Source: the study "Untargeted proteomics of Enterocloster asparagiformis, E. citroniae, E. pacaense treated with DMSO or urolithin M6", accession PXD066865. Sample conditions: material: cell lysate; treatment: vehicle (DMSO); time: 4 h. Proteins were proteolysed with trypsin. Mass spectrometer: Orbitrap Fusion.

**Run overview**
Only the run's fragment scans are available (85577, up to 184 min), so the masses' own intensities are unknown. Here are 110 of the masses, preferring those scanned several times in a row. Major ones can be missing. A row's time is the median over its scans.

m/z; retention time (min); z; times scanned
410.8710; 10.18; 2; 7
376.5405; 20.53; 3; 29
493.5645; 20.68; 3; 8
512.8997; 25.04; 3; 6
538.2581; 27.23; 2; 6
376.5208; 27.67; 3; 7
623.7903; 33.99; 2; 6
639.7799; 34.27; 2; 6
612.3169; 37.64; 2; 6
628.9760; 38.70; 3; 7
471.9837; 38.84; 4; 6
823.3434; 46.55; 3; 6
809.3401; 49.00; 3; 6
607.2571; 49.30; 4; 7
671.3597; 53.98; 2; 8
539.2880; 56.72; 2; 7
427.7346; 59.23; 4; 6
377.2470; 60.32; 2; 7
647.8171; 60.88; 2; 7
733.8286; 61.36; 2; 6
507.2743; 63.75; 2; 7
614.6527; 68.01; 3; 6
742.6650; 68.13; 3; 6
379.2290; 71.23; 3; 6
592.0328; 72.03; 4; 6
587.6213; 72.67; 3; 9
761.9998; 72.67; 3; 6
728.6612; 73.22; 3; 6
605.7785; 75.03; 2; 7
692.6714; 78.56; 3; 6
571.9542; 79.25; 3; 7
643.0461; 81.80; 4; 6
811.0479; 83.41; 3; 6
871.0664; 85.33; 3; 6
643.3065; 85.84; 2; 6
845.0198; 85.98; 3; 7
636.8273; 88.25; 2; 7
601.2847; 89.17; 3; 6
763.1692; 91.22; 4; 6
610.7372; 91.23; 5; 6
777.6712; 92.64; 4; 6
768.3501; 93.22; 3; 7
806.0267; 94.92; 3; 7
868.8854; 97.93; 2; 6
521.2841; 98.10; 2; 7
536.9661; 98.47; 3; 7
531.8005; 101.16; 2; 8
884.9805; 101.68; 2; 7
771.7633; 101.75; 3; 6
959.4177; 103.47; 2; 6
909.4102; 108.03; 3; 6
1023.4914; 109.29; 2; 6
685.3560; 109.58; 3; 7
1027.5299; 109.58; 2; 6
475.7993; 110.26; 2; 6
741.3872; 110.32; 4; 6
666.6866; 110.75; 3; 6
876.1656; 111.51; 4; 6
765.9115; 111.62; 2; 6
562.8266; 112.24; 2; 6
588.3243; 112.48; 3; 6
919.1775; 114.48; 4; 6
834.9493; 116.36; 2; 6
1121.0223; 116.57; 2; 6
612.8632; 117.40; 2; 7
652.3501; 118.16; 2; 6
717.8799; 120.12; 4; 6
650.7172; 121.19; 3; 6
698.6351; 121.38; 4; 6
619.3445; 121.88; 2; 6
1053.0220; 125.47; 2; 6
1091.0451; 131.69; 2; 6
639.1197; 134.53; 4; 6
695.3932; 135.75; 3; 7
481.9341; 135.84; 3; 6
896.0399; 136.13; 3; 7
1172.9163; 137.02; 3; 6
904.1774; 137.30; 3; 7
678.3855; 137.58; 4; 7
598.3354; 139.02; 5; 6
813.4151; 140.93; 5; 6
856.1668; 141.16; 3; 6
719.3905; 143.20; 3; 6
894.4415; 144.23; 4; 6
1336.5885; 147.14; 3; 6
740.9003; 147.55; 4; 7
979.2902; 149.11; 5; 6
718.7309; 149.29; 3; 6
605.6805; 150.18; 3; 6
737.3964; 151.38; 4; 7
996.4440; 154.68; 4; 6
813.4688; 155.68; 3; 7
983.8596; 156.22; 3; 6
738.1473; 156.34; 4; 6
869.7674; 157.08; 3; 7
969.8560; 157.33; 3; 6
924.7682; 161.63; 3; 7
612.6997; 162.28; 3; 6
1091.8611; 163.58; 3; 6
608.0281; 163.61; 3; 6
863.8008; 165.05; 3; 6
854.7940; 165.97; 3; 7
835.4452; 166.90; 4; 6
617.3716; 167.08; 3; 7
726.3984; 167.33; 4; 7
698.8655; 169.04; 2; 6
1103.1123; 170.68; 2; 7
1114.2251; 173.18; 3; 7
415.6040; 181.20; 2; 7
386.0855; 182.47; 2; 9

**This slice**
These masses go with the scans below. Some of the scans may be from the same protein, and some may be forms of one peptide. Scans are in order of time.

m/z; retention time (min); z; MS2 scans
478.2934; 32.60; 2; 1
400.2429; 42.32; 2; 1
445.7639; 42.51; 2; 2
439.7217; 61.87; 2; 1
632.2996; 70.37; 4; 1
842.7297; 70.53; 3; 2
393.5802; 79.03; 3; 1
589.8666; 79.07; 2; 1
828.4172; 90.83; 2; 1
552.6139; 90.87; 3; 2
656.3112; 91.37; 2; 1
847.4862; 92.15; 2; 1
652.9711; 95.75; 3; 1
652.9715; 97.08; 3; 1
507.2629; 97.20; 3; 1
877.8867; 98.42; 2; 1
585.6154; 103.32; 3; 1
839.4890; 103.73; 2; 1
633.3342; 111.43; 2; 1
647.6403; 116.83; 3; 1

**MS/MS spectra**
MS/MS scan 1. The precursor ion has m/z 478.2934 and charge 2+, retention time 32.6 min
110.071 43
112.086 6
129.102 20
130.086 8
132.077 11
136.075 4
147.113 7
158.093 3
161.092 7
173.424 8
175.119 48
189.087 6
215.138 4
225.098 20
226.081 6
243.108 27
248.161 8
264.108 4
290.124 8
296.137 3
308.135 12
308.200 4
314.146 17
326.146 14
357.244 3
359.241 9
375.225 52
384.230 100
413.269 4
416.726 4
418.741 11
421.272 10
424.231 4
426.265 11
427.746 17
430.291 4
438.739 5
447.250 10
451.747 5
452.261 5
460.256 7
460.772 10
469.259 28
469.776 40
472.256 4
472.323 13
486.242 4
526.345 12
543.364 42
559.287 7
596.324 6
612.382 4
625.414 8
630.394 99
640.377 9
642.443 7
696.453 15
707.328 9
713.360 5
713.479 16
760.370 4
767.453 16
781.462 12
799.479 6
Best match: NQAVLVRR (99%)
From: Proline--tRNA ligase (proS, A0A3E2VEB9, Enterocloster citroniae)
Peaks accounted for:
110.071 43 unknown
112.086 6 imm. R-NH3
129.102 20 unknown
130.086 8 unknown
132.077 11 unknown
136.075 4 unknown
147.113 7 unknown
158.093 3 y1-NH3
161.092 7 unknown
173.424 8 unknown
175.119 48 y1
189.087 6 unknown
215.138 4 unknown
225.098 20 b2-H2O
226.081 6 b2-NH3
243.108 27 b2
248.161 8 unknown
264.108 4 unknown
290.124 8 unknown
296.137 3 b3-H2O
308.135 12 unknown
308.200 4 unknown
314.146 17 b3
326.146 14 unknown
357.244 3 y6^2
359.241 9 unknown
375.225 52 unknown
384.230 100 unknown
413.269 4 y3-NH3
416.726 4 unknown
418.741 11 unknown
421.272 10 y7^2
424.231 4 unknown
426.265 11 unknown
427.746 17 unknown
430.291 4 y3
438.739 5 unknown
447.250 10 unknown
451.747 5 unknown
452.261 5 unknown
460.256 7 unknown
460.772 10 unknown
469.259 28 unknown
469.776 40 parent-NH3^2
472.256 4 unknown
472.323 13 unknown
486.242 4 unknown
526.345 12 y4-NH3
543.364 42 y4
559.287 7 unknown
596.324 6 unknown
612.382 4 unknown
625.414 8 y5-NH3
630.394 99 unknown
640.377 9 unknown
642.443 7 y5
696.453 15 y6-NH3
707.328 9 unknown
713.360 5 unknown
713.479 16 y6
760.370 4 unknown
767.453 16 unknown
781.462 12 b7
799.479 6 unknown
Probable co-eluting peptide: TSHSAILAR (2+), giving 189.087 b2, 326.146 b3, 359.241 y3, 472.323 y4, 630.394 y6, 767.453 y7

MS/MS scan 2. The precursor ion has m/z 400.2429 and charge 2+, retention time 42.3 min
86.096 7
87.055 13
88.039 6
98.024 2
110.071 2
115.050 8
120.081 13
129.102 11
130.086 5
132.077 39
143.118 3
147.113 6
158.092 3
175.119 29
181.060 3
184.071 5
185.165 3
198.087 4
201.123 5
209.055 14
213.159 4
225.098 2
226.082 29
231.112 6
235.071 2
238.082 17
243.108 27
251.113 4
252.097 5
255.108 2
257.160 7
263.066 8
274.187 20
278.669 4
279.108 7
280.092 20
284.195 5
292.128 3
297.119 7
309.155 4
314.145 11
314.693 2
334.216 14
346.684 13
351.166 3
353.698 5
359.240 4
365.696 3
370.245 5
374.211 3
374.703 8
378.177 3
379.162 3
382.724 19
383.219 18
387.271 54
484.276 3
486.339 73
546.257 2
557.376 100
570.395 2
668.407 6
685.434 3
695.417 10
Relative to scan 1, the neutral mass is about 156.10 Da lighter. Recurring here: scan 1's b2, b3 and y1. Shifted by that mass: that scan's y3 to 274.187 (y2 here), y4 to 387.271 (y3 here), y5 to 486.339 (y4 here), y6 to 557.376 (y5 here).
Best match: NQAVLVR (99%)
From: Proline--tRNA ligase (proS, A0A3E2VEB9, Enterocloster citroniae)
Peaks accounted for:
86.096 7 imm. L/I
87.055 13 a1
88.039 6 unknown
98.024 2 unknown
110.071 2 unknown
115.050 8 unknown
120.081 13 unknown
129.102 11 unknown
130.086 5 unknown
132.077 39 unknown
143.118 3 unknown
147.113 6 unknown
158.092 3 y1-NH3
175.119 29 y1
181.060 3 unknown
184.071 5 unknown
185.165 3 VL-CO internal
198.087 4 unknown
201.123 5 unknown
209.055 14 unknown
213.159 4 VL internal
225.098 2 b2-H2O
226.082 29 b2-NH3
231.112 6 unknown
235.071 2 unknown
238.082 17 unknown
243.108 27 b2
251.113 4 unknown
252.097 5 unknown
255.108 2 unknown
257.160 7 y2-NH3
263.066 8 unknown
274.187 20 y2
278.669 4 unknown
279.108 7 unknown
280.092 20 unknown
284.195 5 AVL internal
292.128 3 unknown
297.119 7 b3-NH3
309.155 4 unknown
314.145 11 b3
314.693 2 unknown
334.216 14 unknown
346.684 13 unknown
351.166 3 unknown
353.698 5 unknown
359.240 4 unknown
365.696 3 unknown
370.245 5 y3-NH3
374.211 3 unknown
374.703 8 unknown
378.177 3 unknown
379.162 3 unknown
382.724 19 unknown
383.219 18 unknown
387.271 54 y3
484.276 3 unknown
486.339 73 y4
546.257 2 unknown
557.376 100 y5
570.395 2 unknown
668.407 6 y6-NH3
685.434 3 y6
695.417 10 unknown

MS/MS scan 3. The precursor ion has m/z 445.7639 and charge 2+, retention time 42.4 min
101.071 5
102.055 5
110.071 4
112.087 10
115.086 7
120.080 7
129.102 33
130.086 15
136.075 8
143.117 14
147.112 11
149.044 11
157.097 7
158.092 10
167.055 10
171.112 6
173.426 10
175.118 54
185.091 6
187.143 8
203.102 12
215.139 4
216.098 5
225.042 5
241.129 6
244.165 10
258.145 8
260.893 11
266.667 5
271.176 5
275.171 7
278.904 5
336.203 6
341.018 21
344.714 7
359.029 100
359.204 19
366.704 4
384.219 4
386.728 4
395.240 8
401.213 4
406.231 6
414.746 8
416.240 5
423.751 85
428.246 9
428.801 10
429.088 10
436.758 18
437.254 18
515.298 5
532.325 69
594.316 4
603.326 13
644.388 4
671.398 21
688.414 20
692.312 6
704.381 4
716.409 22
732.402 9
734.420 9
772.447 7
Best match: TTRPFLR (99%)
From: Proline--tRNA ligase (proS, A0A3E2VEB9, Enterocloster citroniae)
Peaks accounted for:
101.071 5 unknown
102.055 5 unknown
110.071 4 unknown
112.087 10 imm. R-NH3
115.086 7 unknown
120.080 7 imm. F
129.102 33 unknown
130.086 15 unknown
136.075 8 unknown
143.117 14 unknown
147.112 11 unknown
149.044 11 unknown
157.097 7 unknown
158.092 10 y1-NH3
167.055 10 unknown
171.112 6 unknown
173.426 10 unknown
175.118 54 y1
185.091 6 b2-H2O
187.143 8 unknown
203.102 12 b2
215.139 4 unknown
216.098 5 unknown
225.042 5 unknown
241.129 6 unknown
244.165 10 unknown
258.145 8 unknown
260.893 11 unknown
266.667 5 y4^2
271.176 5 y2-NH3
275.171 7 unknown
278.904 5 unknown
336.203 6 y5-NH3^2
341.018 21 unknown
344.714 7 y5^2
359.029 100 unknown
359.204 19 b3
366.704 4 unknown
384.219 4 unknown
386.728 4 y6-NH3^2
395.240 8 y6^2
401.213 4 unknown
406.231 6 unknown
414.746 8 unknown
416.240 5 unknown
423.751 85 unknown
428.246 9 unknown
428.801 10 unknown
429.088 10 unknown
436.758 18 parent-H2O^2
437.254 18 parent-NH3^2
515.298 5 y4-NH3
532.325 69 y4
594.316 4 unknown
603.326 13 b5
644.388 4 unknown
671.398 21 y5-NH3
688.414 20 a6
692.312 6 unknown
704.381 4 unknown
716.409 22 b6
732.402 9 unknown
734.420 9 unknown
772.447 7 y6-NH3

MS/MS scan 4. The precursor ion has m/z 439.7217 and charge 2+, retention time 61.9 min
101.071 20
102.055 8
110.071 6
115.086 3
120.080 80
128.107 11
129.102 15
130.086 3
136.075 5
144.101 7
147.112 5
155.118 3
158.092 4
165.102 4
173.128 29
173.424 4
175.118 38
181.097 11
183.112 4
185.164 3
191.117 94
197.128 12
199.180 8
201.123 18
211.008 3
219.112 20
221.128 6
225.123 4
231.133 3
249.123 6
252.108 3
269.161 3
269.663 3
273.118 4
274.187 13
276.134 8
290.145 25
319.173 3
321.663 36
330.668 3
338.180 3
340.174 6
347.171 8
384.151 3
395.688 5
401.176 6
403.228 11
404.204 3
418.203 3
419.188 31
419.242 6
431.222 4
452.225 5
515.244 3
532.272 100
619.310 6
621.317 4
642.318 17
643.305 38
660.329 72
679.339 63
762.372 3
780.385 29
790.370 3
Best match: AFQLEDR (99%)
From: a variant or close relative of Proline--tRNA ligase (proS, A0A3E2VEB9, Enterocloster citroniae)
Peaks accounted for:
101.071 20 imm. Q
102.055 8 imm. E
110.071 6 unknown
115.086 3 unknown
120.080 80 imm. F
128.107 11 unknown
129.102 15 unknown
130.086 3 unknown
136.075 5 unknown
144.101 7 unknown
147.112 5 unknown
155.118 3 unknown
158.092 4 y1-NH3
165.102 4 unknown
173.128 29 unknown
173.424 4 unknown
175.118 38 y1
181.097 11 unknown
183.112 4 unknown
185.164 3 unknown
191.117 94 a2
197.128 12 unknown
199.180 8 unknown
201.123 18 unknown
211.008 3 unknown
219.112 20 b2
221.128 6 unknown
225.123 4 unknown
231.133 3 unknown
249.123 6 unknown
252.108 3 unknown
269.161 3 unknown
269.663 3 unknown
273.118 4 y2-NH3
274.187 13 unknown
276.134 8 FQ internal
290.145 25 y2
319.173 3 a3
321.663 36 y5-H2O^2
330.668 3 y5^2
338.180 3 unknown
340.174 6 unknown
347.171 8 b3
384.151 3 unknown
395.688 5 y6-NH3^2
401.176 6 y3-H2O
403.228 11 unknown
404.204 3 y6^2
418.203 3 unknown
419.188 31 y3
419.242 6 unknown
431.222 4 unknown
452.225 5 unknown
515.244 3 y4-NH3
532.272 100 y4
619.310 6 unknown
621.317 4 unknown
642.318 17 y5-H2O
643.305 38 y5-NH3
660.329 72 y5
679.339 63 unknown
762.372 3 unknown
780.385 29 unknown
790.370 3 y6-NH3

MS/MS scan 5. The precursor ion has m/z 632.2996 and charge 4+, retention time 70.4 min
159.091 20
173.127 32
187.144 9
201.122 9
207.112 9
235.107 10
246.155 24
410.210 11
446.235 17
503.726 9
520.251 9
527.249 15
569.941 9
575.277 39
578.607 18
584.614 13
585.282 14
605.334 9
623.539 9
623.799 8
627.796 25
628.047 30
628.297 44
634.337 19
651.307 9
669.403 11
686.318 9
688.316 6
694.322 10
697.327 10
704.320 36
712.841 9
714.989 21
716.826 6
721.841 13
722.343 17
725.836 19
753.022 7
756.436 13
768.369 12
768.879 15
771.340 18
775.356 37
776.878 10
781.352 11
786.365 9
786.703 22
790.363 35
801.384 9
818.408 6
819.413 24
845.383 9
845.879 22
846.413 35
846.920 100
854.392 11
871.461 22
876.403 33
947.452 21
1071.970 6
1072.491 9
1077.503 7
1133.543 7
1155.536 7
Best match: SREFLWQEGHTAHATAEEAEAR (99%)
From: Proline--tRNA ligase (proS, A0A3E2VEB9, Enterocloster citroniae)
Peaks accounted for:
159.091 20 imm. W
173.127 32 unknown
187.144 9 unknown
201.122 9 unknown
207.112 9 unknown
235.107 10 unknown
246.155 24 y2
410.210 11 b6^2
446.235 17 y4
503.726 9 unknown
520.251 9 b4
527.249 15 b13^3
569.941 9 unknown
575.277 39 y5
578.607 18 unknown
584.614 13 b15^3
585.282 14 unknown
605.334 9 unknown
623.539 9 unknown
623.799 8 unknown
627.796 25 parent-H2O^4
628.047 30 parent-NH3^4
628.297 44 parent-NH3^4+i
634.337 19 unknown
651.307 9 b17^3
669.403 11 unknown
686.318 9 b11^2
688.316 6 y13-H2O^2
694.322 10 b18^3
697.327 10 y13^2
704.320 36 y6
712.841 9 b12-H2O^2
714.989 21 unknown
716.826 6 y14-H2O^2
721.841 13 b12^2
722.343 17 b12^2+i
725.836 19 y14^2
753.022 7 unknown
756.436 13 unknown
768.369 12 unknown
768.879 15 unknown
771.340 18 unknown
775.356 37 y7
776.878 10 unknown
781.352 11 y15-H2O^2
786.365 9 unknown
786.703 22 unknown
790.363 35 b13^2
801.384 9 unknown
818.408 6 unknown
819.413 24 b6
845.383 9 y16-H2O^2
845.879 22 y16-NH3^2
846.413 35 unknown
846.920 100 unknown
854.392 11 y16^2
871.461 22 unknown
876.403 33 y8
947.452 21 y9
1071.970 6 unknown
1072.491 9 unknown
1077.503 7 y19^2
1133.543 7 b9
1155.536 7 y11

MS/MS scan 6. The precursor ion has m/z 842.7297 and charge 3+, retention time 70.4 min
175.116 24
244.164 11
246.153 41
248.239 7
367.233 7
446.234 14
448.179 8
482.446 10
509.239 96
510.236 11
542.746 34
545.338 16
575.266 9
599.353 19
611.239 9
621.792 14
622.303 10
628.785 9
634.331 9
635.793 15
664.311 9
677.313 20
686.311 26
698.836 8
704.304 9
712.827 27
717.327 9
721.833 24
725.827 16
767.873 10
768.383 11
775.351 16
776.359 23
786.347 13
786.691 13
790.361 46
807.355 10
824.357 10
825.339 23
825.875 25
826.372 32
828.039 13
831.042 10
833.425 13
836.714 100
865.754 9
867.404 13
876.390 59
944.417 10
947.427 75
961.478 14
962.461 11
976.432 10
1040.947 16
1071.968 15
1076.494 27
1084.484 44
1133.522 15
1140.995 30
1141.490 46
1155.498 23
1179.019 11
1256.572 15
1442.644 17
The same neutral mass as scan 5, in a different charge state and at about the same time. Shared peaks include scan 5's b13^2, y2, y4, y5, y6, y7, y8 and y14^2.
Best match: SREFLWQEGHTAHATAEEAEAR (99%)
From: Proline--tRNA ligase (proS, A0A3E2VEB9, Enterocloster citroniae)
Peaks accounted for:
175.116 24 y1
244.164 11 unknown
246.153 41 y2
248.239 7 unknown
367.233 7 unknown
446.234 14 y4
448.179 8 unknown
482.446 10 unknown
509.239 96 unknown
510.236 11 unknown
542.746 34 y10^2
545.338 16 unknown
575.266 9 y5
599.353 19 unknown
611.239 9 unknown
621.792 14 unknown
622.303 10 unknown
628.785 9 y12^2
634.331 9 unknown
635.793 15 b10^2
664.311 9 unknown
677.313 20 b11-H2O^2
686.311 26 b11^2
698.836 8 unknown
704.304 9 y6
712.827 27 b12-H2O^2
717.327 9 unknown
721.833 24 b12^2
725.827 16 y14^2
767.873 10 unknown
768.383 11 unknown
775.351 16 y7
776.359 23 unknown
786.347 13 unknown
786.691 13 unknown
790.361 46 b13^2
807.355 10 unknown
824.357 10 unknown
825.339 23 unknown
825.875 25 b14^2
826.372 32 b14^2+i
828.039 13 unknown
831.042 10 unknown
833.425 13 unknown
836.714 100 parent-H2O^3
865.754 9 unknown
867.404 13 b15-H2O^2
876.390 59 y8
944.417 10 unknown
947.427 75 y9
961.478 14 unknown
962.461 11 unknown
976.432 10 b17^2
1040.947 16 unknown
1071.968 15 unknown
1076.494 27 b19^2
1084.484 44 y10
1133.522 15 b9
1140.995 30 b20^2
1141.490 46 b20^2+i
1155.498 23 unknown
1179.019 11 unknown
1256.572 15 y12
1442.644 17 b12

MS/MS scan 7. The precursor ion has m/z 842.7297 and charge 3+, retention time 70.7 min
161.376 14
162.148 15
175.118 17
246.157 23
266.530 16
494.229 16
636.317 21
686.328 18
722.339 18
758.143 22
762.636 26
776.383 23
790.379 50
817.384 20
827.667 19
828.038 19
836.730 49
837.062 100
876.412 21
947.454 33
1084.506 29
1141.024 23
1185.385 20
The same precursor as scan 6 and at about the same time. The peaks in common include that scan's b13^2, y1, y2 and y10.
Best match: SREFLWQEGHTAHATAEEAEAR (90%)
From: Proline--tRNA ligase (proS, A0A3E2VEB9, Enterocloster citroniae)
Peaks accounted for:
161.376 14 unknown
162.148 15 unknown
175.118 17 y1
246.157 23 y2
266.530 16 unknown
494.229 16 unknown
636.317 21 unknown
686.328 18 b11^2
722.339 18 unknown
758.143 22 unknown
762.636 26 unknown
776.383 23 unknown
790.379 50 b13^2
817.384 20 b14-NH3^2
827.667 19 unknown
828.038 19 unknown
836.730 49 parent-H2O^3
837.062 100 parent-NH3^3
876.412 21 y8
947.454 33 y9
1084.506 29 y10
1141.024 23 b20^2
1185.385 20 unknown

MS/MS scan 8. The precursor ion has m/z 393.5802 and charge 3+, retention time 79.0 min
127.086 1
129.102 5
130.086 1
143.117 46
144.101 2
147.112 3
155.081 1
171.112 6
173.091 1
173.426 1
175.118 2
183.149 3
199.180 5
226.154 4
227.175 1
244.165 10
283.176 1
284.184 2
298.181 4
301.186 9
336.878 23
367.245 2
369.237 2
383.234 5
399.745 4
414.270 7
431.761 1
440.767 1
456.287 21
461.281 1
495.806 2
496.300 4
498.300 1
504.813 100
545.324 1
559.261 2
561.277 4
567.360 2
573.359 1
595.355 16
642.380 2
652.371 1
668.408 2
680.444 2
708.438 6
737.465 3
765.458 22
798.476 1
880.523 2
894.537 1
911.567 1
Best match: GIPLRVEIGPK (99%)
From: Proline--tRNA ligase (proS, A0A3E2VEB9, Enterocloster citroniae)
Peaks accounted for:
127.086 1 GP-CO internal
129.102 5 y1-H2O
130.086 1 y1-NH3
143.117 46 a2
144.101 2 unknown
147.112 3 y1
155.081 1 GP internal
171.112 6 b2
173.091 1 unknown
173.426 1 unknown
175.118 2 unknown
183.149 3 unknown
199.180 5 unknown
226.154 4 y2-H2O
227.175 1 unknown
244.165 10 y2
283.176 1 y3-H2O
284.184 2 unknown
298.181 4 unknown
301.186 9 y3
336.878 23 y9^3
367.245 2 PLR internal
369.237 2 unknown
383.234 5 b7^2
399.745 4 y7^2
414.270 7 y4
431.761 1 unknown
440.767 1 unknown
456.287 21 y8^2
461.281 1 unknown
495.806 2 y9-H2O^2
496.300 4 y9-NH3^2
498.300 1 LRVE internal
504.813 100 y9^2
545.324 1 unknown
559.261 2 unknown
561.277 4 unknown
567.360 2 unknown
573.359 1 unknown
595.355 16 PLRVE internal
642.380 2 y6
652.371 1 unknown
668.408 2 unknown
680.444 2 unknown
708.438 6 PLRVEI internal
737.465 3 a7
765.458 22 b7
798.476 1 y7
880.523 2 unknown
894.537 1 y8-NH3
911.567 1 y8

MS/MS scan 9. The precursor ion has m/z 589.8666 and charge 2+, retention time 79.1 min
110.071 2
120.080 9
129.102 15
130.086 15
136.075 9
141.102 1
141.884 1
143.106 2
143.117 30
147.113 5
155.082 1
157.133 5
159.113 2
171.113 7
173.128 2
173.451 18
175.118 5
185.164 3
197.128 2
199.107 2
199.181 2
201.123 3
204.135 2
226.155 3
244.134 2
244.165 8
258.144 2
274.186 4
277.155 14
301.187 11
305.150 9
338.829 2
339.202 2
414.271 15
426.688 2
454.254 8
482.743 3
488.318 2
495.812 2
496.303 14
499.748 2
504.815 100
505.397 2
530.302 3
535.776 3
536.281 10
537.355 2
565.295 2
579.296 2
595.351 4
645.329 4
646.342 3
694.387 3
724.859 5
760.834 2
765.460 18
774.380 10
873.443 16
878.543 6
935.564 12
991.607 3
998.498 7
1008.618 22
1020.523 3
The same neutral mass as scan 8, in a different charge state and at about the same time. The peaks in common include that scan's b2, b7, y1, y2, y3, y4 and y9^2.
Best match: GIPLRVEIGPK (99%)
From: Proline--tRNA ligase (proS, A0A3E2VEB9, Enterocloster citroniae)
Peaks accounted for:
110.071 2 unknown
120.080 9 unknown
129.102 15 y1-H2O
130.086 15 y1-NH3
136.075 9 unknown
141.102 1 unknown
141.884 1 unknown
143.106 2 unknown
143.117 30 a2
147.113 5 y1
155.082 1 GP internal
157.133 5 unknown
159.113 2 unknown
171.113 7 b2
173.128 2 unknown
173.451 18 unknown
175.118 5 unknown
185.164 3 unknown
197.128 2 unknown
199.107 2 unknown
199.181 2 unknown
201.123 3 unknown
204.135 2 unknown
226.155 3 y2-H2O
244.134 2 unknown
244.165 8 y2
258.144 2 unknown
274.186 4 unknown
277.155 14 unknown
301.187 11 y3
305.150 9 unknown
338.829 2 unknown
339.202 2 unknown
414.271 15 y4
426.688 2 unknown
454.254 8 unknown
482.743 3 unknown
488.318 2 unknown
495.812 2 y9-H2O^2
496.303 14 y9-NH3^2
499.748 2 unknown
504.815 100 y9^2
505.397 2 unknown
530.302 3 unknown
535.776 3 unknown
536.281 10 unknown
537.355 2 b5
565.295 2 unknown
579.296 2 unknown
595.351 4 unknown
645.329 4 unknown
646.342 3 unknown
694.387 3 unknown
724.859 5 unknown
760.834 2 unknown
765.460 18 b7
774.380 10 unknown
873.443 16 unknown
878.543 6 b8
935.564 12 b9
991.607 3 unknown
998.498 7 unknown
1008.618 22 y9
1020.523 3 unknown

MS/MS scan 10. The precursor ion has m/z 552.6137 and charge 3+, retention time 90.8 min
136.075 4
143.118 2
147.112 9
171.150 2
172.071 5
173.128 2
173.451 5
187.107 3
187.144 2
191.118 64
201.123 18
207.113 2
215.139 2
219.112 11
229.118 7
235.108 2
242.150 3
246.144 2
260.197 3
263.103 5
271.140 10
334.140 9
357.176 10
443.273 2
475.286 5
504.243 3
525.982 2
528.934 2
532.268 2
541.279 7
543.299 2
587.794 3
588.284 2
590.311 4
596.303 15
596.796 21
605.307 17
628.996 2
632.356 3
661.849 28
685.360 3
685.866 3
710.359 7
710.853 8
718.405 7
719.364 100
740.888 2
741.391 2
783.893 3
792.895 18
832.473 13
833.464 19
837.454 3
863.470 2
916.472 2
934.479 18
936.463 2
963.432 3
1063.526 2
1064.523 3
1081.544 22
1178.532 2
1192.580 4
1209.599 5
Best match: AFDIQFTDKDNTLK (99%)
From: Proline--tRNA ligase (proS, A0A3E2VEB9, Enterocloster citroniae)
Peaks accounted for:
136.075 4 unknown
143.118 2 unknown
147.112 9 y1
171.150 2 unknown
172.071 5 unknown
173.128 2 unknown
173.451 5 unknown
187.107 3 unknown
187.144 2 TL-CO internal
191.118 64 a2
201.123 18 DI-CO internal
207.113 2 unknown
215.139 2 TL internal
219.112 11 b2
229.118 7 DI internal
235.108 2 FD-CO internal
242.150 3 IQ internal
246.144 2 unknown
260.197 3 y2
263.103 5 FD internal
271.140 10 unknown
334.140 9 b3
357.176 10 DIQ internal
443.273 2 unknown
475.286 5 y4
504.243 3 FDIQ internal
525.982 2 unknown
528.934 2 y13^3
532.268 2 y9-H2O^2
541.279 7 y9^2
543.299 2 unknown
587.794 3 unknown
588.284 2 unknown
590.311 4 y5
596.303 15 y10-H2O^2
596.796 21 y10-NH3^2
605.307 17 y10^2
628.996 2 unknown
632.356 3 unknown
661.849 28 y11^2
685.360 3 unknown
685.866 3 unknown
710.359 7 y12-H2O^2
710.853 8 y12-NH3^2
718.405 7 y6
719.364 100 y12^2
740.888 2 unknown
741.391 2 unknown
783.893 3 y13-H2O^2
792.895 18 y13^2
832.473 13 unknown
833.464 19 unknown
837.454 3 unknown
863.470 2 unknown
916.472 2 y8-H2O
934.479 18 y8
936.463 2 unknown
963.432 3 unknown
1063.526 2 y9-H2O
1064.523 3 y9-NH3
1081.544 22 y9
1178.532 2 unknown
1192.580 4 y10-NH3
1209.599 5 y10

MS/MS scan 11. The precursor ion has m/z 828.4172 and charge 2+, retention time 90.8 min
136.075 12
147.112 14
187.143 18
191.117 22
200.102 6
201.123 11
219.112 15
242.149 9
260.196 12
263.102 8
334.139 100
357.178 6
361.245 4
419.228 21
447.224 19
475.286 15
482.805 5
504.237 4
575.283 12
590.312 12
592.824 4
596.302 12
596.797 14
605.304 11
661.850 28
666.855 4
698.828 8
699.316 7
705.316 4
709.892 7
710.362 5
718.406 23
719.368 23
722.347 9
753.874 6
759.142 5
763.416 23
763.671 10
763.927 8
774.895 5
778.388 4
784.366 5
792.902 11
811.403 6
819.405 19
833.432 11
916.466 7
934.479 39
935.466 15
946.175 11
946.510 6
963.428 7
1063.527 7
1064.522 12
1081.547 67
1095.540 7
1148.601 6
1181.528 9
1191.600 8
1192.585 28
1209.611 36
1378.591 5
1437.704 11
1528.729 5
Same neutral mass as scan 10, at another charge and at about the same time. The peaks in common include scan 10's y6, y8, y9, y10, y10^2, y11^2, y12^2 and y13^2.
Best match: AFDIQFTDKDNTLK (99%)
From: Proline--tRNA ligase (proS, A0A3E2VEB9, Enterocloster citroniae)
Peaks accounted for:
136.075 12 unknown
147.112 14 y1
187.143 18 unknown
191.117 22 a2
200.102 6 unknown
201.123 11 unknown
219.112 15 b2
242.149 9 IQ internal
260.196 12 y2
263.102 8 FD internal
334.139 100 b3
357.178 6 DIQ internal
361.245 4 y3
419.228 21 a4
447.224 19 b4
475.286 15 y4
482.805 5 unknown
504.237 4 unknown
575.283 12 b5
590.312 12 y5
592.824 4 unknown
596.302 12 y10-H2O^2
596.797 14 y10-NH3^2
605.304 11 y10^2
661.850 28 y11^2
666.855 4 unknown
698.828 8 b12^2
699.316 7 unknown
705.316 4 b6-NH3
709.892 7 unknown
710.362 5 y12-H2O^2
718.406 23 y6
719.368 23 y12^2
722.347 9 b6
753.874 6 unknown
759.142 5 unknown
763.416 23 unknown
763.671 10 unknown
763.927 8 unknown
774.895 5 unknown
778.388 4 unknown
784.366 5 unknown
792.902 11 y13^2
811.403 6 unknown
819.405 19 parent-H2O^2
833.432 11 y7
916.466 7 y8-H2O
934.479 39 y8
935.466 15 unknown
946.175 11 unknown
946.510 6 unknown
963.428 7 unknown
1063.527 7 y9-H2O
1064.522 12 y9-NH3
1081.547 67 y9
1095.540 7 unknown
1148.601 6 unknown
1181.528 9 b10
1191.600 8 y10-H2O
1192.585 28 y10-NH3
1209.611 36 y10
1378.591 5 unknown
1437.704 11 y12
1528.729 5 unknown

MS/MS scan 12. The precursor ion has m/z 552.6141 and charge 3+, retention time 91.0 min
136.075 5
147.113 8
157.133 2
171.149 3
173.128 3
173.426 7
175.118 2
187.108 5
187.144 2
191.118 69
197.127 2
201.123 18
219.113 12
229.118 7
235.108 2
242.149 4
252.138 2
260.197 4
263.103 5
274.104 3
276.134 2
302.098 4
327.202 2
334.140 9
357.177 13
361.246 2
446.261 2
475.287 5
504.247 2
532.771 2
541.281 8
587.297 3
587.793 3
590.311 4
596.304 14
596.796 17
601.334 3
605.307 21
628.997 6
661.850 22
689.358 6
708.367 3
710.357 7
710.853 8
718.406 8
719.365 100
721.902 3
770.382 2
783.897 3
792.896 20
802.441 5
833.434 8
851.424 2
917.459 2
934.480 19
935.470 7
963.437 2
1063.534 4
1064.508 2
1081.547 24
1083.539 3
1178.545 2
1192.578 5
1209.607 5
Same neutral mass as scan 11, in a different charge state and at about the same time. Recurring here: that scan's y7, y8, y9, y10, y10^2, y11^2, y12^2 and y13^2.
Best match: AFDIQFTDKDNTLK (99%)
From: Proline--tRNA ligase (proS, A0A3E2VEB9, Enterocloster citroniae)
Peaks accounted for:
136.075 5 unknown
147.113 8 y1
157.133 2 unknown
171.149 3 unknown
173.128 3 unknown
173.426 7 unknown
175.118 2 unknown
187.108 5 unknown
187.144 2 unknown
191.118 69 a2
197.127 2 unknown
201.123 18 DI-CO internal
219.113 12 b2
229.118 7 DI internal
235.108 2 FD-CO internal
242.149 4 IQ internal
252.138 2 unknown
260.197 4 y2
263.103 5 FD internal
274.104 3 unknown
276.134 2 QF internal
302.098 4 unknown
327.202 2 unknown
334.140 9 b3
357.177 13 DIQ internal
361.246 2 y3
446.261 2 unknown
475.287 5 y4
504.247 2 FDIQ internal
532.771 2 y9-NH3^2
541.281 8 y9^2
587.297 3 unknown
587.793 3 unknown
590.311 4 y5
596.304 14 y10-H2O^2
596.796 17 y10-NH3^2
601.334 3 unknown
605.307 21 y10^2
628.997 6 unknown
661.850 22 y11^2
689.358 6 unknown
708.367 3 unknown
710.357 7 y12-H2O^2
710.853 8 y12-NH3^2
718.406 8 y6
719.365 100 y12^2
721.902 3 unknown
770.382 2 unknown
783.897 3 y13-H2O^2
792.896 20 y13^2
802.441 5 unknown
833.434 8 y7
851.424 2 unknown
917.459 2 y8-NH3
934.480 19 y8
935.470 7 unknown
963.437 2 unknown
1063.534 4 y9-H2O
1064.508 2 unknown
1081.547 24 y9
1083.539 3 unknown
1178.545 2 unknown
1192.578 5 y10-NH3
1209.607 5 y10

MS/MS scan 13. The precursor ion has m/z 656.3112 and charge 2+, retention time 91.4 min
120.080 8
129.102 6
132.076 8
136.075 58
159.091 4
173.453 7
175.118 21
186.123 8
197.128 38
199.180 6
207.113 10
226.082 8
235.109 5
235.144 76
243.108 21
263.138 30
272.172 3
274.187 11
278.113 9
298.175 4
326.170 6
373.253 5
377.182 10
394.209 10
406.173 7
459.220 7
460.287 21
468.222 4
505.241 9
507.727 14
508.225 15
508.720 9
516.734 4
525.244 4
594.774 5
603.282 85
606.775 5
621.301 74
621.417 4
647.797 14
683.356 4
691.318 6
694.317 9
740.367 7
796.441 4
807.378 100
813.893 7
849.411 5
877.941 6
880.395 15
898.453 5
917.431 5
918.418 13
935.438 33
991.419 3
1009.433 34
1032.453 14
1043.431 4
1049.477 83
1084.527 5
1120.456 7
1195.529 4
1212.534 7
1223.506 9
Best match: VYNQWC[+58.0055]SVVR (90%)
From: Proline--tRNA ligase (proS, A0A3E2VEB9, Enterocloster citroniae)
Peaks accounted for:
120.080 8 unknown
129.102 6 unknown
132.076 8 unknown
136.075 58 imm. Y
159.091 4 imm. W
173.453 7 unknown
175.118 21 y1
186.123 8 unknown
197.128 38 unknown
199.180 6 unknown
207.113 10 unknown
226.082 8 unknown
235.109 5 unknown
235.144 76 a2
243.108 21 NQ internal
263.138 30 b2
272.172 3 unknown
274.187 11 y2
278.113 9 YN internal
298.175 4 unknown
326.170 6 unknown
373.253 5 y3
377.182 10 b3
394.209 10 unknown
406.173 7 YNQ internal
459.220 7 y7-H2O^2
460.287 21 y4
468.222 4 y7^2
505.241 9 b4
507.727 14 unknown
508.225 15 unknown
508.720 9 unknown
516.734 4 y8-NH3^2
525.244 4 y8^2
594.774 5 unknown
603.282 85 unknown
606.775 5 y9^2
621.301 74 y5
621.417 4 unknown
647.797 14 parent-NH3^2
683.356 4 unknown
691.318 6 b5
694.317 9 unknown
740.367 7 unknown
796.441 4 unknown
807.378 100 y6
813.893 7 unknown
849.411 5 unknown
877.941 6 unknown
880.395 15 unknown
898.453 5 unknown
917.431 5 y7-H2O
918.418 13 y7-NH3
935.438 33 y7
991.419 3 unknown
1009.433 34 unknown
1032.453 14 y8-NH3
1043.431 4 unknown
1049.477 83 y8
1084.527 5 unknown
1120.456 7 unknown
1195.529 4 unknown
1212.534 7 y9
1223.506 9 unknown

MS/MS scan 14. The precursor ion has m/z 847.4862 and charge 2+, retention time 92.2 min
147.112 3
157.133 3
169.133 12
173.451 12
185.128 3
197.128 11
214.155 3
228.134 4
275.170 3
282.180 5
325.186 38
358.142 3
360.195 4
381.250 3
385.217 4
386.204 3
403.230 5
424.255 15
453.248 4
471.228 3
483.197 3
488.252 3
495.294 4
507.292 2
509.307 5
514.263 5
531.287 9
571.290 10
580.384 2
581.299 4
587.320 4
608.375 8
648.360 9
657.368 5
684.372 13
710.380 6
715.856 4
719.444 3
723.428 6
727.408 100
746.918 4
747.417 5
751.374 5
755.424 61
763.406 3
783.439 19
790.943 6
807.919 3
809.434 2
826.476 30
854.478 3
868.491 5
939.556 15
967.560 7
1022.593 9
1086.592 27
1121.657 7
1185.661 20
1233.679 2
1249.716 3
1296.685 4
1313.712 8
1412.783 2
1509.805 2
Best match: IAPVQVM[Oxidation]IVPVQQQK (99%)
From: Proline--tRNA ligase (proS, A0A3E2VEB9, Enterocloster citroniae)
Peaks accounted for:
147.112 3 y1
157.133 3 a2
169.133 12 PV-CO internal
173.451 12 unknown
185.128 3 b2
197.128 11 PV internal
214.155 3 unknown
228.134 4 VQ internal
275.170 3 y2
282.180 5 b3
325.186 38 PVQ internal
358.142 3 unknown
360.195 4 VM[Oxidation]I internal
381.250 3 b4
385.217 4 y3-H2O
386.204 3 y3-NH3
403.230 5 y3
424.255 15 PVQV internal
453.248 4 PVQQ internal
471.228 3 unknown
483.197 3 unknown
488.252 3 QVM[Oxidation]I internal
495.294 4 unknown
507.292 2 unknown
509.307 5 b5
514.263 5 y4-NH3
531.287 9 y4
571.290 10 PVQVM[Oxidation] internal
580.384 2 a6
581.299 4 PVQQQ internal
587.320 4 unknown
608.375 8 b6
648.360 9 unknown
657.368 5 y11^2
684.372 13 PVQVM[Oxidation]I internal
710.380 6 y6-NH3
715.856 4 unknown
719.444 3 unknown
723.428 6 unknown
727.408 100 y6
746.918 4 y13-NH3^2
747.417 5 y13-NH3^2+i
751.374 5 unknown
755.424 61 unknown
763.406 3 unknown
783.439 19 unknown
790.943 6 y14^2
807.919 3 unknown
809.434 2 unknown
826.476 30 y7
854.478 3 unknown
868.491 5 b8
939.556 15 y8
967.560 7 b9
1022.593 9 y9-CH4SO
1086.592 27 y9
1121.657 7 y10-CH4SO
1185.661 20 y10
1233.679 2 unknown
1249.716 3 y11-CH4SO
1296.685 4 y11-NH3
1313.712 8 y11
1412.783 2 y12
1509.805 2 unknown

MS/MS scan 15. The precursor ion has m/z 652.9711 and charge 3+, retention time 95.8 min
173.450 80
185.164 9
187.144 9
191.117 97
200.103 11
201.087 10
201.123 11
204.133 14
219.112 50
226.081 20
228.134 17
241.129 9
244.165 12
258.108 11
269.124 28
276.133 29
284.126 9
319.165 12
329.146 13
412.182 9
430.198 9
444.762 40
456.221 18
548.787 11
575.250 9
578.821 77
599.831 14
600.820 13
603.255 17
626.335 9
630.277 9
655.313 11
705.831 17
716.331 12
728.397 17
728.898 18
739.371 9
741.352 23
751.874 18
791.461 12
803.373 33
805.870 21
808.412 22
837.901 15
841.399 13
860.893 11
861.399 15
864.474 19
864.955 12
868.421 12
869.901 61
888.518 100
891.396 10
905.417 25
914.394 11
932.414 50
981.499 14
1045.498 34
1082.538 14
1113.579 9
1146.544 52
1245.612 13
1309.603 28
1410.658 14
Best match: FAGAEATYTIESLM[Oxidation]HDGK (99%)
From: Proline--tRNA ligase (proS, A0A3E2VEB9, Enterocloster citroniae)
Peaks accounted for:
173.450 80 unknown
185.164 9 unknown
187.144 9 unknown
191.117 97 a2
200.103 11 AGA internal
201.087 10 AE internal
201.123 11 SL internal
204.133 14 y2
219.112 50 b2
226.081 20 unknown
228.134 17 unknown
241.129 9 unknown
244.165 12 unknown
258.108 11 GAE internal
269.124 28 unknown
276.133 29 b3
284.126 9 unknown
319.165 12 y3
329.146 13 AGAE internal
412.182 9 unknown
430.198 9 unknown
444.762 40 unknown
456.221 18 y4
548.787 11 unknown
575.250 9 unknown
578.821 77 unknown
599.831 14 unknown
600.820 13 unknown
603.255 17 y5
626.335 9 unknown
630.277 9 unknown
655.313 11 y11^2
705.831 17 y12^2
716.331 12 y6
728.397 17 unknown
728.898 18 unknown
739.371 9 y7-CH4SO
741.352 23 y13^2
751.874 18 unknown
791.461 12 unknown
803.373 33 y7
805.870 21 y14^2
808.412 22 unknown
837.901 15 y16-CH4SO^2
841.399 13 y15^2
860.893 11 y16-H2O^2
861.399 15 y16-NH3^2
864.474 19 unknown
864.955 12 unknown
868.421 12 y8-CH4SO
869.901 61 y16^2
888.518 100 unknown
891.396 10 unknown
905.417 25 y17^2
914.394 11 y8-H2O
932.414 50 y8
981.499 14 y9-CH4SO
1045.498 34 y9
1082.538 14 unknown
1113.579 9 unknown
1146.544 52 y10
1245.612 13 y11-CH4SO
1309.603 28 y11
1410.658 14 y12

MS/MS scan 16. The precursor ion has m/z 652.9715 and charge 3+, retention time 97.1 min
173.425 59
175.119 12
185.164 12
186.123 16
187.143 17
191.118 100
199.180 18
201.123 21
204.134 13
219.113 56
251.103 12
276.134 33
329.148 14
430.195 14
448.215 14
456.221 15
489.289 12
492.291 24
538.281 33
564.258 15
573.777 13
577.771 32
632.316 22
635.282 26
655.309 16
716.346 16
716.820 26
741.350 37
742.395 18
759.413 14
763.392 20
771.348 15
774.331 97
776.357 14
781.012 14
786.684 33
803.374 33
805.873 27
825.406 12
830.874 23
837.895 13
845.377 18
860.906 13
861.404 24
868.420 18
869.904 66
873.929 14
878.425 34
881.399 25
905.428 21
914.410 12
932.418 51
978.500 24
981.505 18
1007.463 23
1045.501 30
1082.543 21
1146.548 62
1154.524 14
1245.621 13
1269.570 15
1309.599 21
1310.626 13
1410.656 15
Same precursor as scan 15. Recurring here: scan 15's y10, y11, y11^2, y12, y13^2, y14^2, y16^2 and y17^2.
Best match: FAGAEATYTIESLM[Oxidation]HDGK (99%)
From: Proline--tRNA ligase (proS, A0A3E2VEB9, Enterocloster citroniae)
Peaks accounted for:
173.425 59 unknown
175.119 12 unknown
185.164 12 unknown
186.123 16 y2-H2O
187.143 17 unknown
191.118 100 a2
199.180 18 unknown
201.123 21 SL internal
204.134 13 y2
219.113 56 b2
251.103 12 unknown
276.134 33 b3
329.148 14 AGAE internal
430.195 14 unknown
448.215 14 unknown
456.221 15 y4
489.289 12 unknown
492.291 24 unknown
538.281 33 unknown
564.258 15 unknown
573.777 13 y10^2
577.771 32 unknown
632.316 22 unknown
635.282 26 unknown
655.309 16 y11^2
716.346 16 y6
716.820 26 unknown
741.350 37 y13^2
742.395 18 unknown
759.413 14 unknown
763.392 20 unknown
771.348 15 unknown
774.331 97 unknown
776.357 14 unknown
781.012 14 unknown
786.684 33 unknown
803.374 33 y7
805.873 27 y14^2
825.406 12 unknown
830.874 23 unknown
837.895 13 unknown
845.377 18 unknown
860.906 13 y16-H2O^2
861.404 24 y16-H2O^2+i
868.420 18 y8-CH4SO
869.904 66 y16^2
873.929 14 unknown
878.425 34 unknown
881.399 25 unknown
905.428 21 y17^2
914.410 12 y8-H2O
932.418 51 y8
978.500 24 unknown
981.505 18 y9-CH4SO
1007.463 23 unknown
1045.501 30 y9
1082.543 21 y10-CH4SO
1146.548 62 y10
1154.524 14 unknown
1245.621 13 unknown
1269.570 15 unknown
1309.599 21 y11
1310.626 13 unknown
1410.656 15 y12

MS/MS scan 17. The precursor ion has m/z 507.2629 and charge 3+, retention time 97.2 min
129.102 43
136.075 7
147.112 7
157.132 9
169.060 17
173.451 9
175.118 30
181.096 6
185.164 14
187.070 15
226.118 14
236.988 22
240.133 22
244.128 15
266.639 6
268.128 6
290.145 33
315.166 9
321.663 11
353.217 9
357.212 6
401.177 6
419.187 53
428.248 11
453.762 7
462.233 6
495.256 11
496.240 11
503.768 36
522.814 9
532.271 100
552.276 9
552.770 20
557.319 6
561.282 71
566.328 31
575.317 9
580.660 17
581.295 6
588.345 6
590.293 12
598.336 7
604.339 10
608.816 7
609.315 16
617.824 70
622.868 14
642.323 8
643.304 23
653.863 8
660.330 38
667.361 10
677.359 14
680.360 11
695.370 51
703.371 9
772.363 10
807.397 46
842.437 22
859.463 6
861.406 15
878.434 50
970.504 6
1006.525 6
Against scan 4, the neutral mass is about 641.34 Da heavier. Shared peaks include that scan's y1, y2, y3, y4 and y5.
Best match: EGVLDKAFQLEDR (99%)
From: a variant or close relative of Proline--tRNA ligase (proS, A0A3E2VEB9, Enterocloster citroniae)
Peaks accounted for:
129.102 43 unknown
136.075 7 unknown
147.112 7 unknown
157.132 9 unknown
169.060 17 b2-H2O
173.451 9 unknown
175.118 30 y1
181.096 6 unknown
185.164 14 unknown
187.070 15 b2
226.118 14 unknown
236.988 22 unknown
240.133 22 unknown
244.128 15 DK internal
266.639 6 y4^2
268.128 6 b3-H2O
290.145 33 y2
315.166 9 DKA internal
321.663 11 y5-H2O^2
353.217 9 unknown
357.212 6 LDK internal
401.177 6 y3-H2O
419.187 53 y3
428.248 11 LDKA internal
453.762 7 unknown
462.233 6 DKAF internal
495.256 11 y8-NH3^2
496.240 11 b5-H2O
503.768 36 y8^2
522.814 9 unknown
532.271 100 y4
552.276 9 y9-H2O^2
552.770 20 y9-NH3^2
557.319 6 unknown
561.282 71 y9^2
566.328 31 unknown
575.317 9 unknown
580.660 17 unknown
581.295 6 unknown
588.345 6 unknown
590.293 12 unknown
598.336 7 unknown
604.339 10 unknown
608.816 7 y10-H2O^2
609.315 16 y10-NH3^2
617.824 70 y10^2
622.868 14 unknown
642.323 8 y5-H2O
643.304 23 y5-NH3
653.863 8 unknown
660.330 38 y5
667.361 10 y11^2
677.359 14 unknown
680.360 11 unknown
695.370 51 b7-H2O
703.371 9 unknown
772.363 10 unknown
807.397 46 y6
842.437 22 b8-H2O
859.463 6 unknown
861.406 15 y7-NH3
878.434 50 y7
970.504 6 b9-H2O
1006.525 6 y8

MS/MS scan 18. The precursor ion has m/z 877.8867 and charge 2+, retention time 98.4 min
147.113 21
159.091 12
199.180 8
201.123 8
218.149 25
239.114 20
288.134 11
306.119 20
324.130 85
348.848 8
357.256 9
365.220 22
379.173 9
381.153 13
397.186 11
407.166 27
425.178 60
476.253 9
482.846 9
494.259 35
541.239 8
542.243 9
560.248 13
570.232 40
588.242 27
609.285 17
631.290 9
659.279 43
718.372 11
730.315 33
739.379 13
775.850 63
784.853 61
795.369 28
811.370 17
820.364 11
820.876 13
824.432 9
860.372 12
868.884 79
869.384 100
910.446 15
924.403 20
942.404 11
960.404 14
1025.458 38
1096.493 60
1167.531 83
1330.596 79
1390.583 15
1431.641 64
Best match: DAHTYAATEWDEFAK (99%)
From: Proline--tRNA ligase (proS, A0A3E2VEB9, Enterocloster citroniae)
Peaks accounted for:
147.113 21 y1
159.091 12 imm. W
199.180 8 unknown
201.123 8 y2-NH3
218.149 25 y2
239.114 20 HT internal
288.134 11 unknown
306.119 20 b3-H2O
324.130 85 b3
348.848 8 unknown
357.256 9 unknown
365.220 22 y3
379.173 9 unknown
381.153 13 unknown
397.186 11 a4
407.166 27 b4-H2O
425.178 60 b4
476.253 9 y4-H2O
482.846 9 unknown
494.259 35 y4
541.239 8 unknown
542.243 9 unknown
560.248 13 a5
570.232 40 b5-H2O
588.242 27 b5
609.285 17 y5
631.290 9 unknown
659.279 43 b6
718.372 11 unknown
730.315 33 b7
739.379 13 unknown
775.850 63 y13-H2O^2
784.853 61 y13^2
795.369 28 y6
811.370 17 y14-H2O^2
820.364 11 unknown
820.876 13 unknown
824.432 9 unknown
860.372 12 unknown
868.884 79 parent-H2O^2
869.384 100 parent-H2O^2+i
910.446 15 unknown
924.403 20 y7
942.404 11 unknown
960.404 14 b9
1025.458 38 y8
1096.493 60 y9
1167.531 83 y10
1330.596 79 y11
1390.583 15 unknown
1431.641 64 y12

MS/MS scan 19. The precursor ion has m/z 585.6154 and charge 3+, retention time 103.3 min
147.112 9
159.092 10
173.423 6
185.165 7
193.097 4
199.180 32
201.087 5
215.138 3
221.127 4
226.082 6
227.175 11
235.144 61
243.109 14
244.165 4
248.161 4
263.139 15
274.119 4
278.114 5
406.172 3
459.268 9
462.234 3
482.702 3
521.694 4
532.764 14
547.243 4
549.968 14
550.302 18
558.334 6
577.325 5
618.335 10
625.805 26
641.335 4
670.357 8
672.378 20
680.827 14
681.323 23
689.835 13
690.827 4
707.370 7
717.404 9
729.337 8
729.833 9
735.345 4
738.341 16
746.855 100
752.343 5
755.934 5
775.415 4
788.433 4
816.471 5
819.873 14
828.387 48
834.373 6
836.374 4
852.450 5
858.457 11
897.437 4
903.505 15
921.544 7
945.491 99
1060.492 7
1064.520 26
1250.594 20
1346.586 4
Against scan 13, this peptide measures about 443.22 Da heavier. Shared peaks include scan 13's b2. Moved by the same mass: scan 13's y1 to 618.335 (y4 here), y2 to 717.404 (y5 here), y3 to 816.471 (y6 here), y4 to 903.505 (y7 here), y5 to 1064.520 (y8 here).
Best match: VYNQWC[+58.0055]SVVRWEK (90%)
From: Proline--tRNA ligase (proS, A0A3E2VEB9, Enterocloster citroniae)
Peaks accounted for:
147.112 9 y1
159.092 10 imm. W
173.423 6 unknown
185.165 7 unknown
193.097 4 unknown
199.180 32 unknown
201.087 5 unknown
215.138 3 unknown
221.127 4 unknown
226.082 6 unknown
227.175 11 unknown
235.144 61 a2
243.109 14 NQ internal
244.165 4 unknown
248.161 4 unknown
263.139 15 b2
274.119 4 unknown
278.114 5 YN internal
406.172 3 YNQ internal
459.268 9 unknown
462.234 3 y3
482.702 3 unknown
521.694 4 unknown
532.764 14 y8^2
547.243 4 unknown
549.968 14 unknown
550.302 18 unknown
558.334 6 unknown
577.325 5 unknown
618.335 10 y4
625.805 26 y9^2
641.335 4 unknown
670.357 8 unknown
672.378 20 unknown
680.827 14 y10-H2O^2
681.323 23 y10-NH3^2
689.835 13 y10^2
690.827 4 unknown
707.370 7 unknown
717.404 9 y5
729.337 8 unknown
729.833 9 unknown
735.345 4 unknown
738.341 16 y11-NH3^2
746.855 100 y11^2
752.343 5 unknown
755.934 5 unknown
775.415 4 unknown
788.433 4 unknown
816.471 5 y6
819.873 14 y12-NH3^2
828.387 48 y12^2
834.373 6 unknown
836.374 4 unknown
852.450 5 unknown
858.457 11 unknown
897.437 4 unknown
903.505 15 y7
921.544 7 unknown
945.491 99 unknown
1060.492 7 unknown
1064.520 26 y8
1250.594 20 y9
1346.586 4 unknown
Probable co-eluting peptide: LISWNVNGLR (2+), giving 227.175 b2, 459.268 y4, 558.334 y5, 672.378 y6, 858.457 y7, 945.491 y8

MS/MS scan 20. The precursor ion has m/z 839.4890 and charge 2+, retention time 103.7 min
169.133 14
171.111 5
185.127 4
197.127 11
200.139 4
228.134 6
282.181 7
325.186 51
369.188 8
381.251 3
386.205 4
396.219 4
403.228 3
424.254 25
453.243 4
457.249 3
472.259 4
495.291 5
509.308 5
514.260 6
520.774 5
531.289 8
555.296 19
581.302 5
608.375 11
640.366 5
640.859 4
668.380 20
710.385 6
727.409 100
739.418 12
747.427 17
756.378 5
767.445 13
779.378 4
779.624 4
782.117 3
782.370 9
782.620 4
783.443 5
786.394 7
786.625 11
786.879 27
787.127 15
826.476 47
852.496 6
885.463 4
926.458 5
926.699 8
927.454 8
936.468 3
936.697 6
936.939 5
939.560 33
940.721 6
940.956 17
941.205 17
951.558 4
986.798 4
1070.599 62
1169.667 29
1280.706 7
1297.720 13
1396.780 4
Against scan 14, this peptide measures about 15.99 Da lighter. The peaks in common include that scan's b4, b5, b6, y3, y4, y6, y7 and y8. Moved by the same mass: scan 14's b8 to 852.496, b9 to 951.558, y9 to 1070.599, y10 to 1169.667, y11 to 1297.720.
Best match: IAPVQVMIVPVQQQK (99%)
From: Proline--tRNA ligase (proS, A0A3E2VEB9, Enterocloster citroniae)
Peaks accounted for:
169.133 14 PV-CO internal
171.111 5 unknown
185.127 4 b2
197.127 11 PV internal
200.139 4 VQ-CO internal
228.134 6 VQ internal
282.181 7 b3
325.186 51 PVQ internal
369.188 8 unknown
381.251 3 b4
386.205 4 y3-NH3
396.219 4 unknown
403.228 3 y3
424.254 25 PVQV internal
453.243 4 PVQQ internal
457.249 3 unknown
472.259 4 QVMI internal
495.291 5 unknown
509.308 5 b5
514.260 6 y4-NH3
520.774 5 unknown
531.289 8 y4
555.296 19 PVQVM internal
581.302 5 PVQQQ internal
608.375 11 b6
640.366 5 unknown
640.859 4 y11-NH3^2
668.380 20 PVQVMI internal
710.385 6 y6-NH3
727.409 100 y6
739.418 12 b7
747.427 17 y13^2
756.378 5 unknown
767.445 13 unknown
779.378 4 unknown
779.624 4 unknown
782.117 3 unknown
782.370 9 unknown
782.620 4 unknown
783.443 5 unknown
786.394 7 unknown
786.625 11 unknown
786.879 27 unknown
787.127 15 unknown
826.476 47 y7
852.496 6 b8
885.463 4 unknown
926.458 5 unknown
926.699 8 unknown
927.454 8 unknown
936.468 3 unknown
936.697 6 unknown
936.939 5 unknown
939.560 33 y8
940.721 6 unknown
940.956 17 unknown
941.205 17 unknown
951.558 4 b9
986.798 4 unknown
1070.599 62 y9
1169.667 29 y10
1280.706 7 y11-NH3
1297.720 13 y11
1396.780 4 y12

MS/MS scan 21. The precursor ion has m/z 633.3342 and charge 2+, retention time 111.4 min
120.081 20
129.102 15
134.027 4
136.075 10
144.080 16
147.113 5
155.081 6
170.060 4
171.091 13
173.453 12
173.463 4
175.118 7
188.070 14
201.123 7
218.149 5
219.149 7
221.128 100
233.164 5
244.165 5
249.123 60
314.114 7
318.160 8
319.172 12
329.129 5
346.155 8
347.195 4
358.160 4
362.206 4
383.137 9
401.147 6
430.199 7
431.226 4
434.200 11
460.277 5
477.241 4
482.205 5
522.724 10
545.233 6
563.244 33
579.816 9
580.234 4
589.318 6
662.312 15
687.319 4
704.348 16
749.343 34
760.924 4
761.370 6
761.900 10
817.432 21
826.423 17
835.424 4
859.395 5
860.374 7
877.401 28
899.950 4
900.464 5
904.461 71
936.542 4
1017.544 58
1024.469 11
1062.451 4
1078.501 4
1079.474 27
Best match: TFISLDELEAK (99%)
From: Proline--tRNA ligase (proS, A0A3E2VEB9, Enterocloster citroniae)
Peaks accounted for:
120.081 20 imm. F
129.102 15 y1-H2O
134.027 4 unknown
136.075 10 unknown
144.080 16 unknown
147.113 5 y1
155.081 6 unknown
170.060 4 unknown
171.091 13 unknown
173.453 12 unknown
173.463 4 unknown
175.118 7 unknown
188.070 14 unknown
201.123 7 y2-NH3
218.149 5 y2
219.149 7 unknown
221.128 100 a2
233.164 5 unknown
244.165 5 unknown
249.123 60 b2
314.114 7 unknown
318.160 8 unknown
319.172 12 unknown
329.129 5 unknown
346.155 8 unknown
347.195 4 y3
358.160 4 LDE internal
362.206 4 b3
383.137 9 unknown
401.147 6 unknown
430.199 7 unknown
431.226 4 b4-H2O
434.200 11 unknown
460.277 5 y4
477.241 4 unknown
482.205 5 unknown
522.724 10 unknown
545.233 6 unknown
563.244 33 unknown
579.816 9 unknown
580.234 4 unknown
589.318 6 y5
662.312 15 unknown
687.319 4 y6-NH3
704.348 16 y6
749.343 34 unknown
760.924 4 unknown
761.370 6 unknown
761.900 10 unknown
817.432 21 y7
826.423 17 unknown
835.424 4 unknown
859.395 5 unknown
860.374 7 unknown
877.401 28 unknown
899.950 4 unknown
900.464 5 unknown
904.461 71 y8
936.542 4 unknown
1017.544 58 y9
1024.469 11 unknown
1062.451 4 unknown
1078.501 4 unknown
1079.474 27 unknown

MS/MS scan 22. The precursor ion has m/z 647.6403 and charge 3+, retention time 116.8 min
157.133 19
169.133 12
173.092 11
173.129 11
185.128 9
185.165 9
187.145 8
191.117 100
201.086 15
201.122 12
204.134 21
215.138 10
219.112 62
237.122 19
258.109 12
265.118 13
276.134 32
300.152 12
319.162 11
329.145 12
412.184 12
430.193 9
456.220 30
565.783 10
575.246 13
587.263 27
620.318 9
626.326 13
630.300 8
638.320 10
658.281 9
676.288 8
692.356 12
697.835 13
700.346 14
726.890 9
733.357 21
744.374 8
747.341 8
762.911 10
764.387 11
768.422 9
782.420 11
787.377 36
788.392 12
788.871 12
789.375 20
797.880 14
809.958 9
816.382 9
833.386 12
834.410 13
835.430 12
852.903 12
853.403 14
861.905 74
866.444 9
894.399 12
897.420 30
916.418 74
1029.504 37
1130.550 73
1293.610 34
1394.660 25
Compared with scan 15, the neutral mass is about 15.99 Da lighter. Recurring here: scan 15's b2, b3, y2, y3 and y4. Shifted by that mass: scan 15's y5 to 587.263, y6 to 700.346, y7 to 787.377, y8 to 916.418, y9 to 1029.504.
Best match: FAGAEATYTIESLMHDGK (99%)
From: Proline--tRNA ligase (proS, A0A3E2VEB9, Enterocloster citroniae)
Peaks accounted for:
157.133 19 unknown
169.133 12 unknown
173.092 11 AT internal
173.129 11 SL-CO internal
185.128 9 unknown
185.165 9 unknown
187.145 8 TI-CO internal
191.117 100 a2
201.086 15 AE internal
201.122 12 SL internal
204.134 21 y2
215.138 10 TI internal
219.112 62 b2
237.122 19 TY-CO internal
258.109 12 GAE internal
265.118 13 TY internal
276.134 32 b3
300.152 12 unknown
319.162 11 y3
329.145 12 AGAE internal
412.184 12 unknown
430.193 9 unknown
456.220 30 y4
565.783 10 y10^2
575.246 13 unknown
587.263 27 y5
620.318 9 unknown
626.326 13 unknown
630.300 8 unknown
638.320 10 unknown
658.281 9 unknown
676.288 8 unknown
692.356 12 unknown
697.835 13 y12^2
700.346 14 y6
726.890 9 unknown
733.357 21 y13^2
744.374 8 unknown
747.341 8 unknown
762.911 10 unknown
764.387 11 unknown
768.422 9 unknown
782.420 11 unknown
787.377 36 y7
788.392 12 unknown
788.871 12 y14-H2O^2
789.375 20 y14-H2O^2+i
797.880 14 y14^2
809.958 9 unknown
816.382 9 unknown
833.386 12 y15^2
834.410 13 unknown
835.430 12 unknown
852.903 12 y16-H2O^2
853.403 14 y16-H2O^2+i
861.905 74 y16^2
866.444 9 unknown
894.399 12 b9-H2O
897.420 30 y17^2
916.418 74 y8
1029.504 37 y9
1130.550 73 y10
1293.610 34 y11
1394.660 25 y12

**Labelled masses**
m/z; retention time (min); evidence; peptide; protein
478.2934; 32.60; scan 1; NQAVLVRR; proS
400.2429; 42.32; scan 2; NQAVLVR; proS
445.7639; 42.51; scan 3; TTRPFLR; proS
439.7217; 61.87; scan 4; AFQLEDR; a variant or close relative of proS
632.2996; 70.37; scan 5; SREFLWQEGHTAHATAEEAEAR; proS
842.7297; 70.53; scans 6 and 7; SREFLWQEGHTAHATAEEAEAR; proS
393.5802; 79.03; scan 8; GIPLRVEIGPK; proS
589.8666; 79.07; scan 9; GIPLRVEIGPK; proS
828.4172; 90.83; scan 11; AFDIQFTDKDNTLK; proS
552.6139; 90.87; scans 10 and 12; AFDIQFTDKDNTLK; proS
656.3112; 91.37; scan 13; VYNQWC[+58.0055]SVVR; proS
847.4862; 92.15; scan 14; IAPVQVM[Oxidation]IVPVQQQK; proS
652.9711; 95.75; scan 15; FAGAEATYTIESLM[Oxidation]HDGK; proS
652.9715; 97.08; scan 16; FAGAEATYTIESLM[Oxidation]HDGK; proS
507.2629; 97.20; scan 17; EGVLDKAFQLEDR; a variant or close relative of proS
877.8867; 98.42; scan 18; DAHTYAATEWDEFAK; proS
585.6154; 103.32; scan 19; VYNQWC[+58.0055]SVVRWEK; proS
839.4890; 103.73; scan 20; IAPVQVMIVPVQQQK; proS
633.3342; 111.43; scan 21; TFISLDELEAK; proS
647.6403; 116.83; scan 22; FAGAEATYTIESLMHDGK; proS

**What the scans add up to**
- Scans 1, 2, 3, 4, 5, 6, 7, 8, 9, 10, 11, 12, 13, 14, 15, 16, 17, 18, 19, 20, 21 and 22: 14 peptides of Proline--tRNA ligase (proS, A0A3E2VEB9, Enterocloster citroniae) or of its close relatives.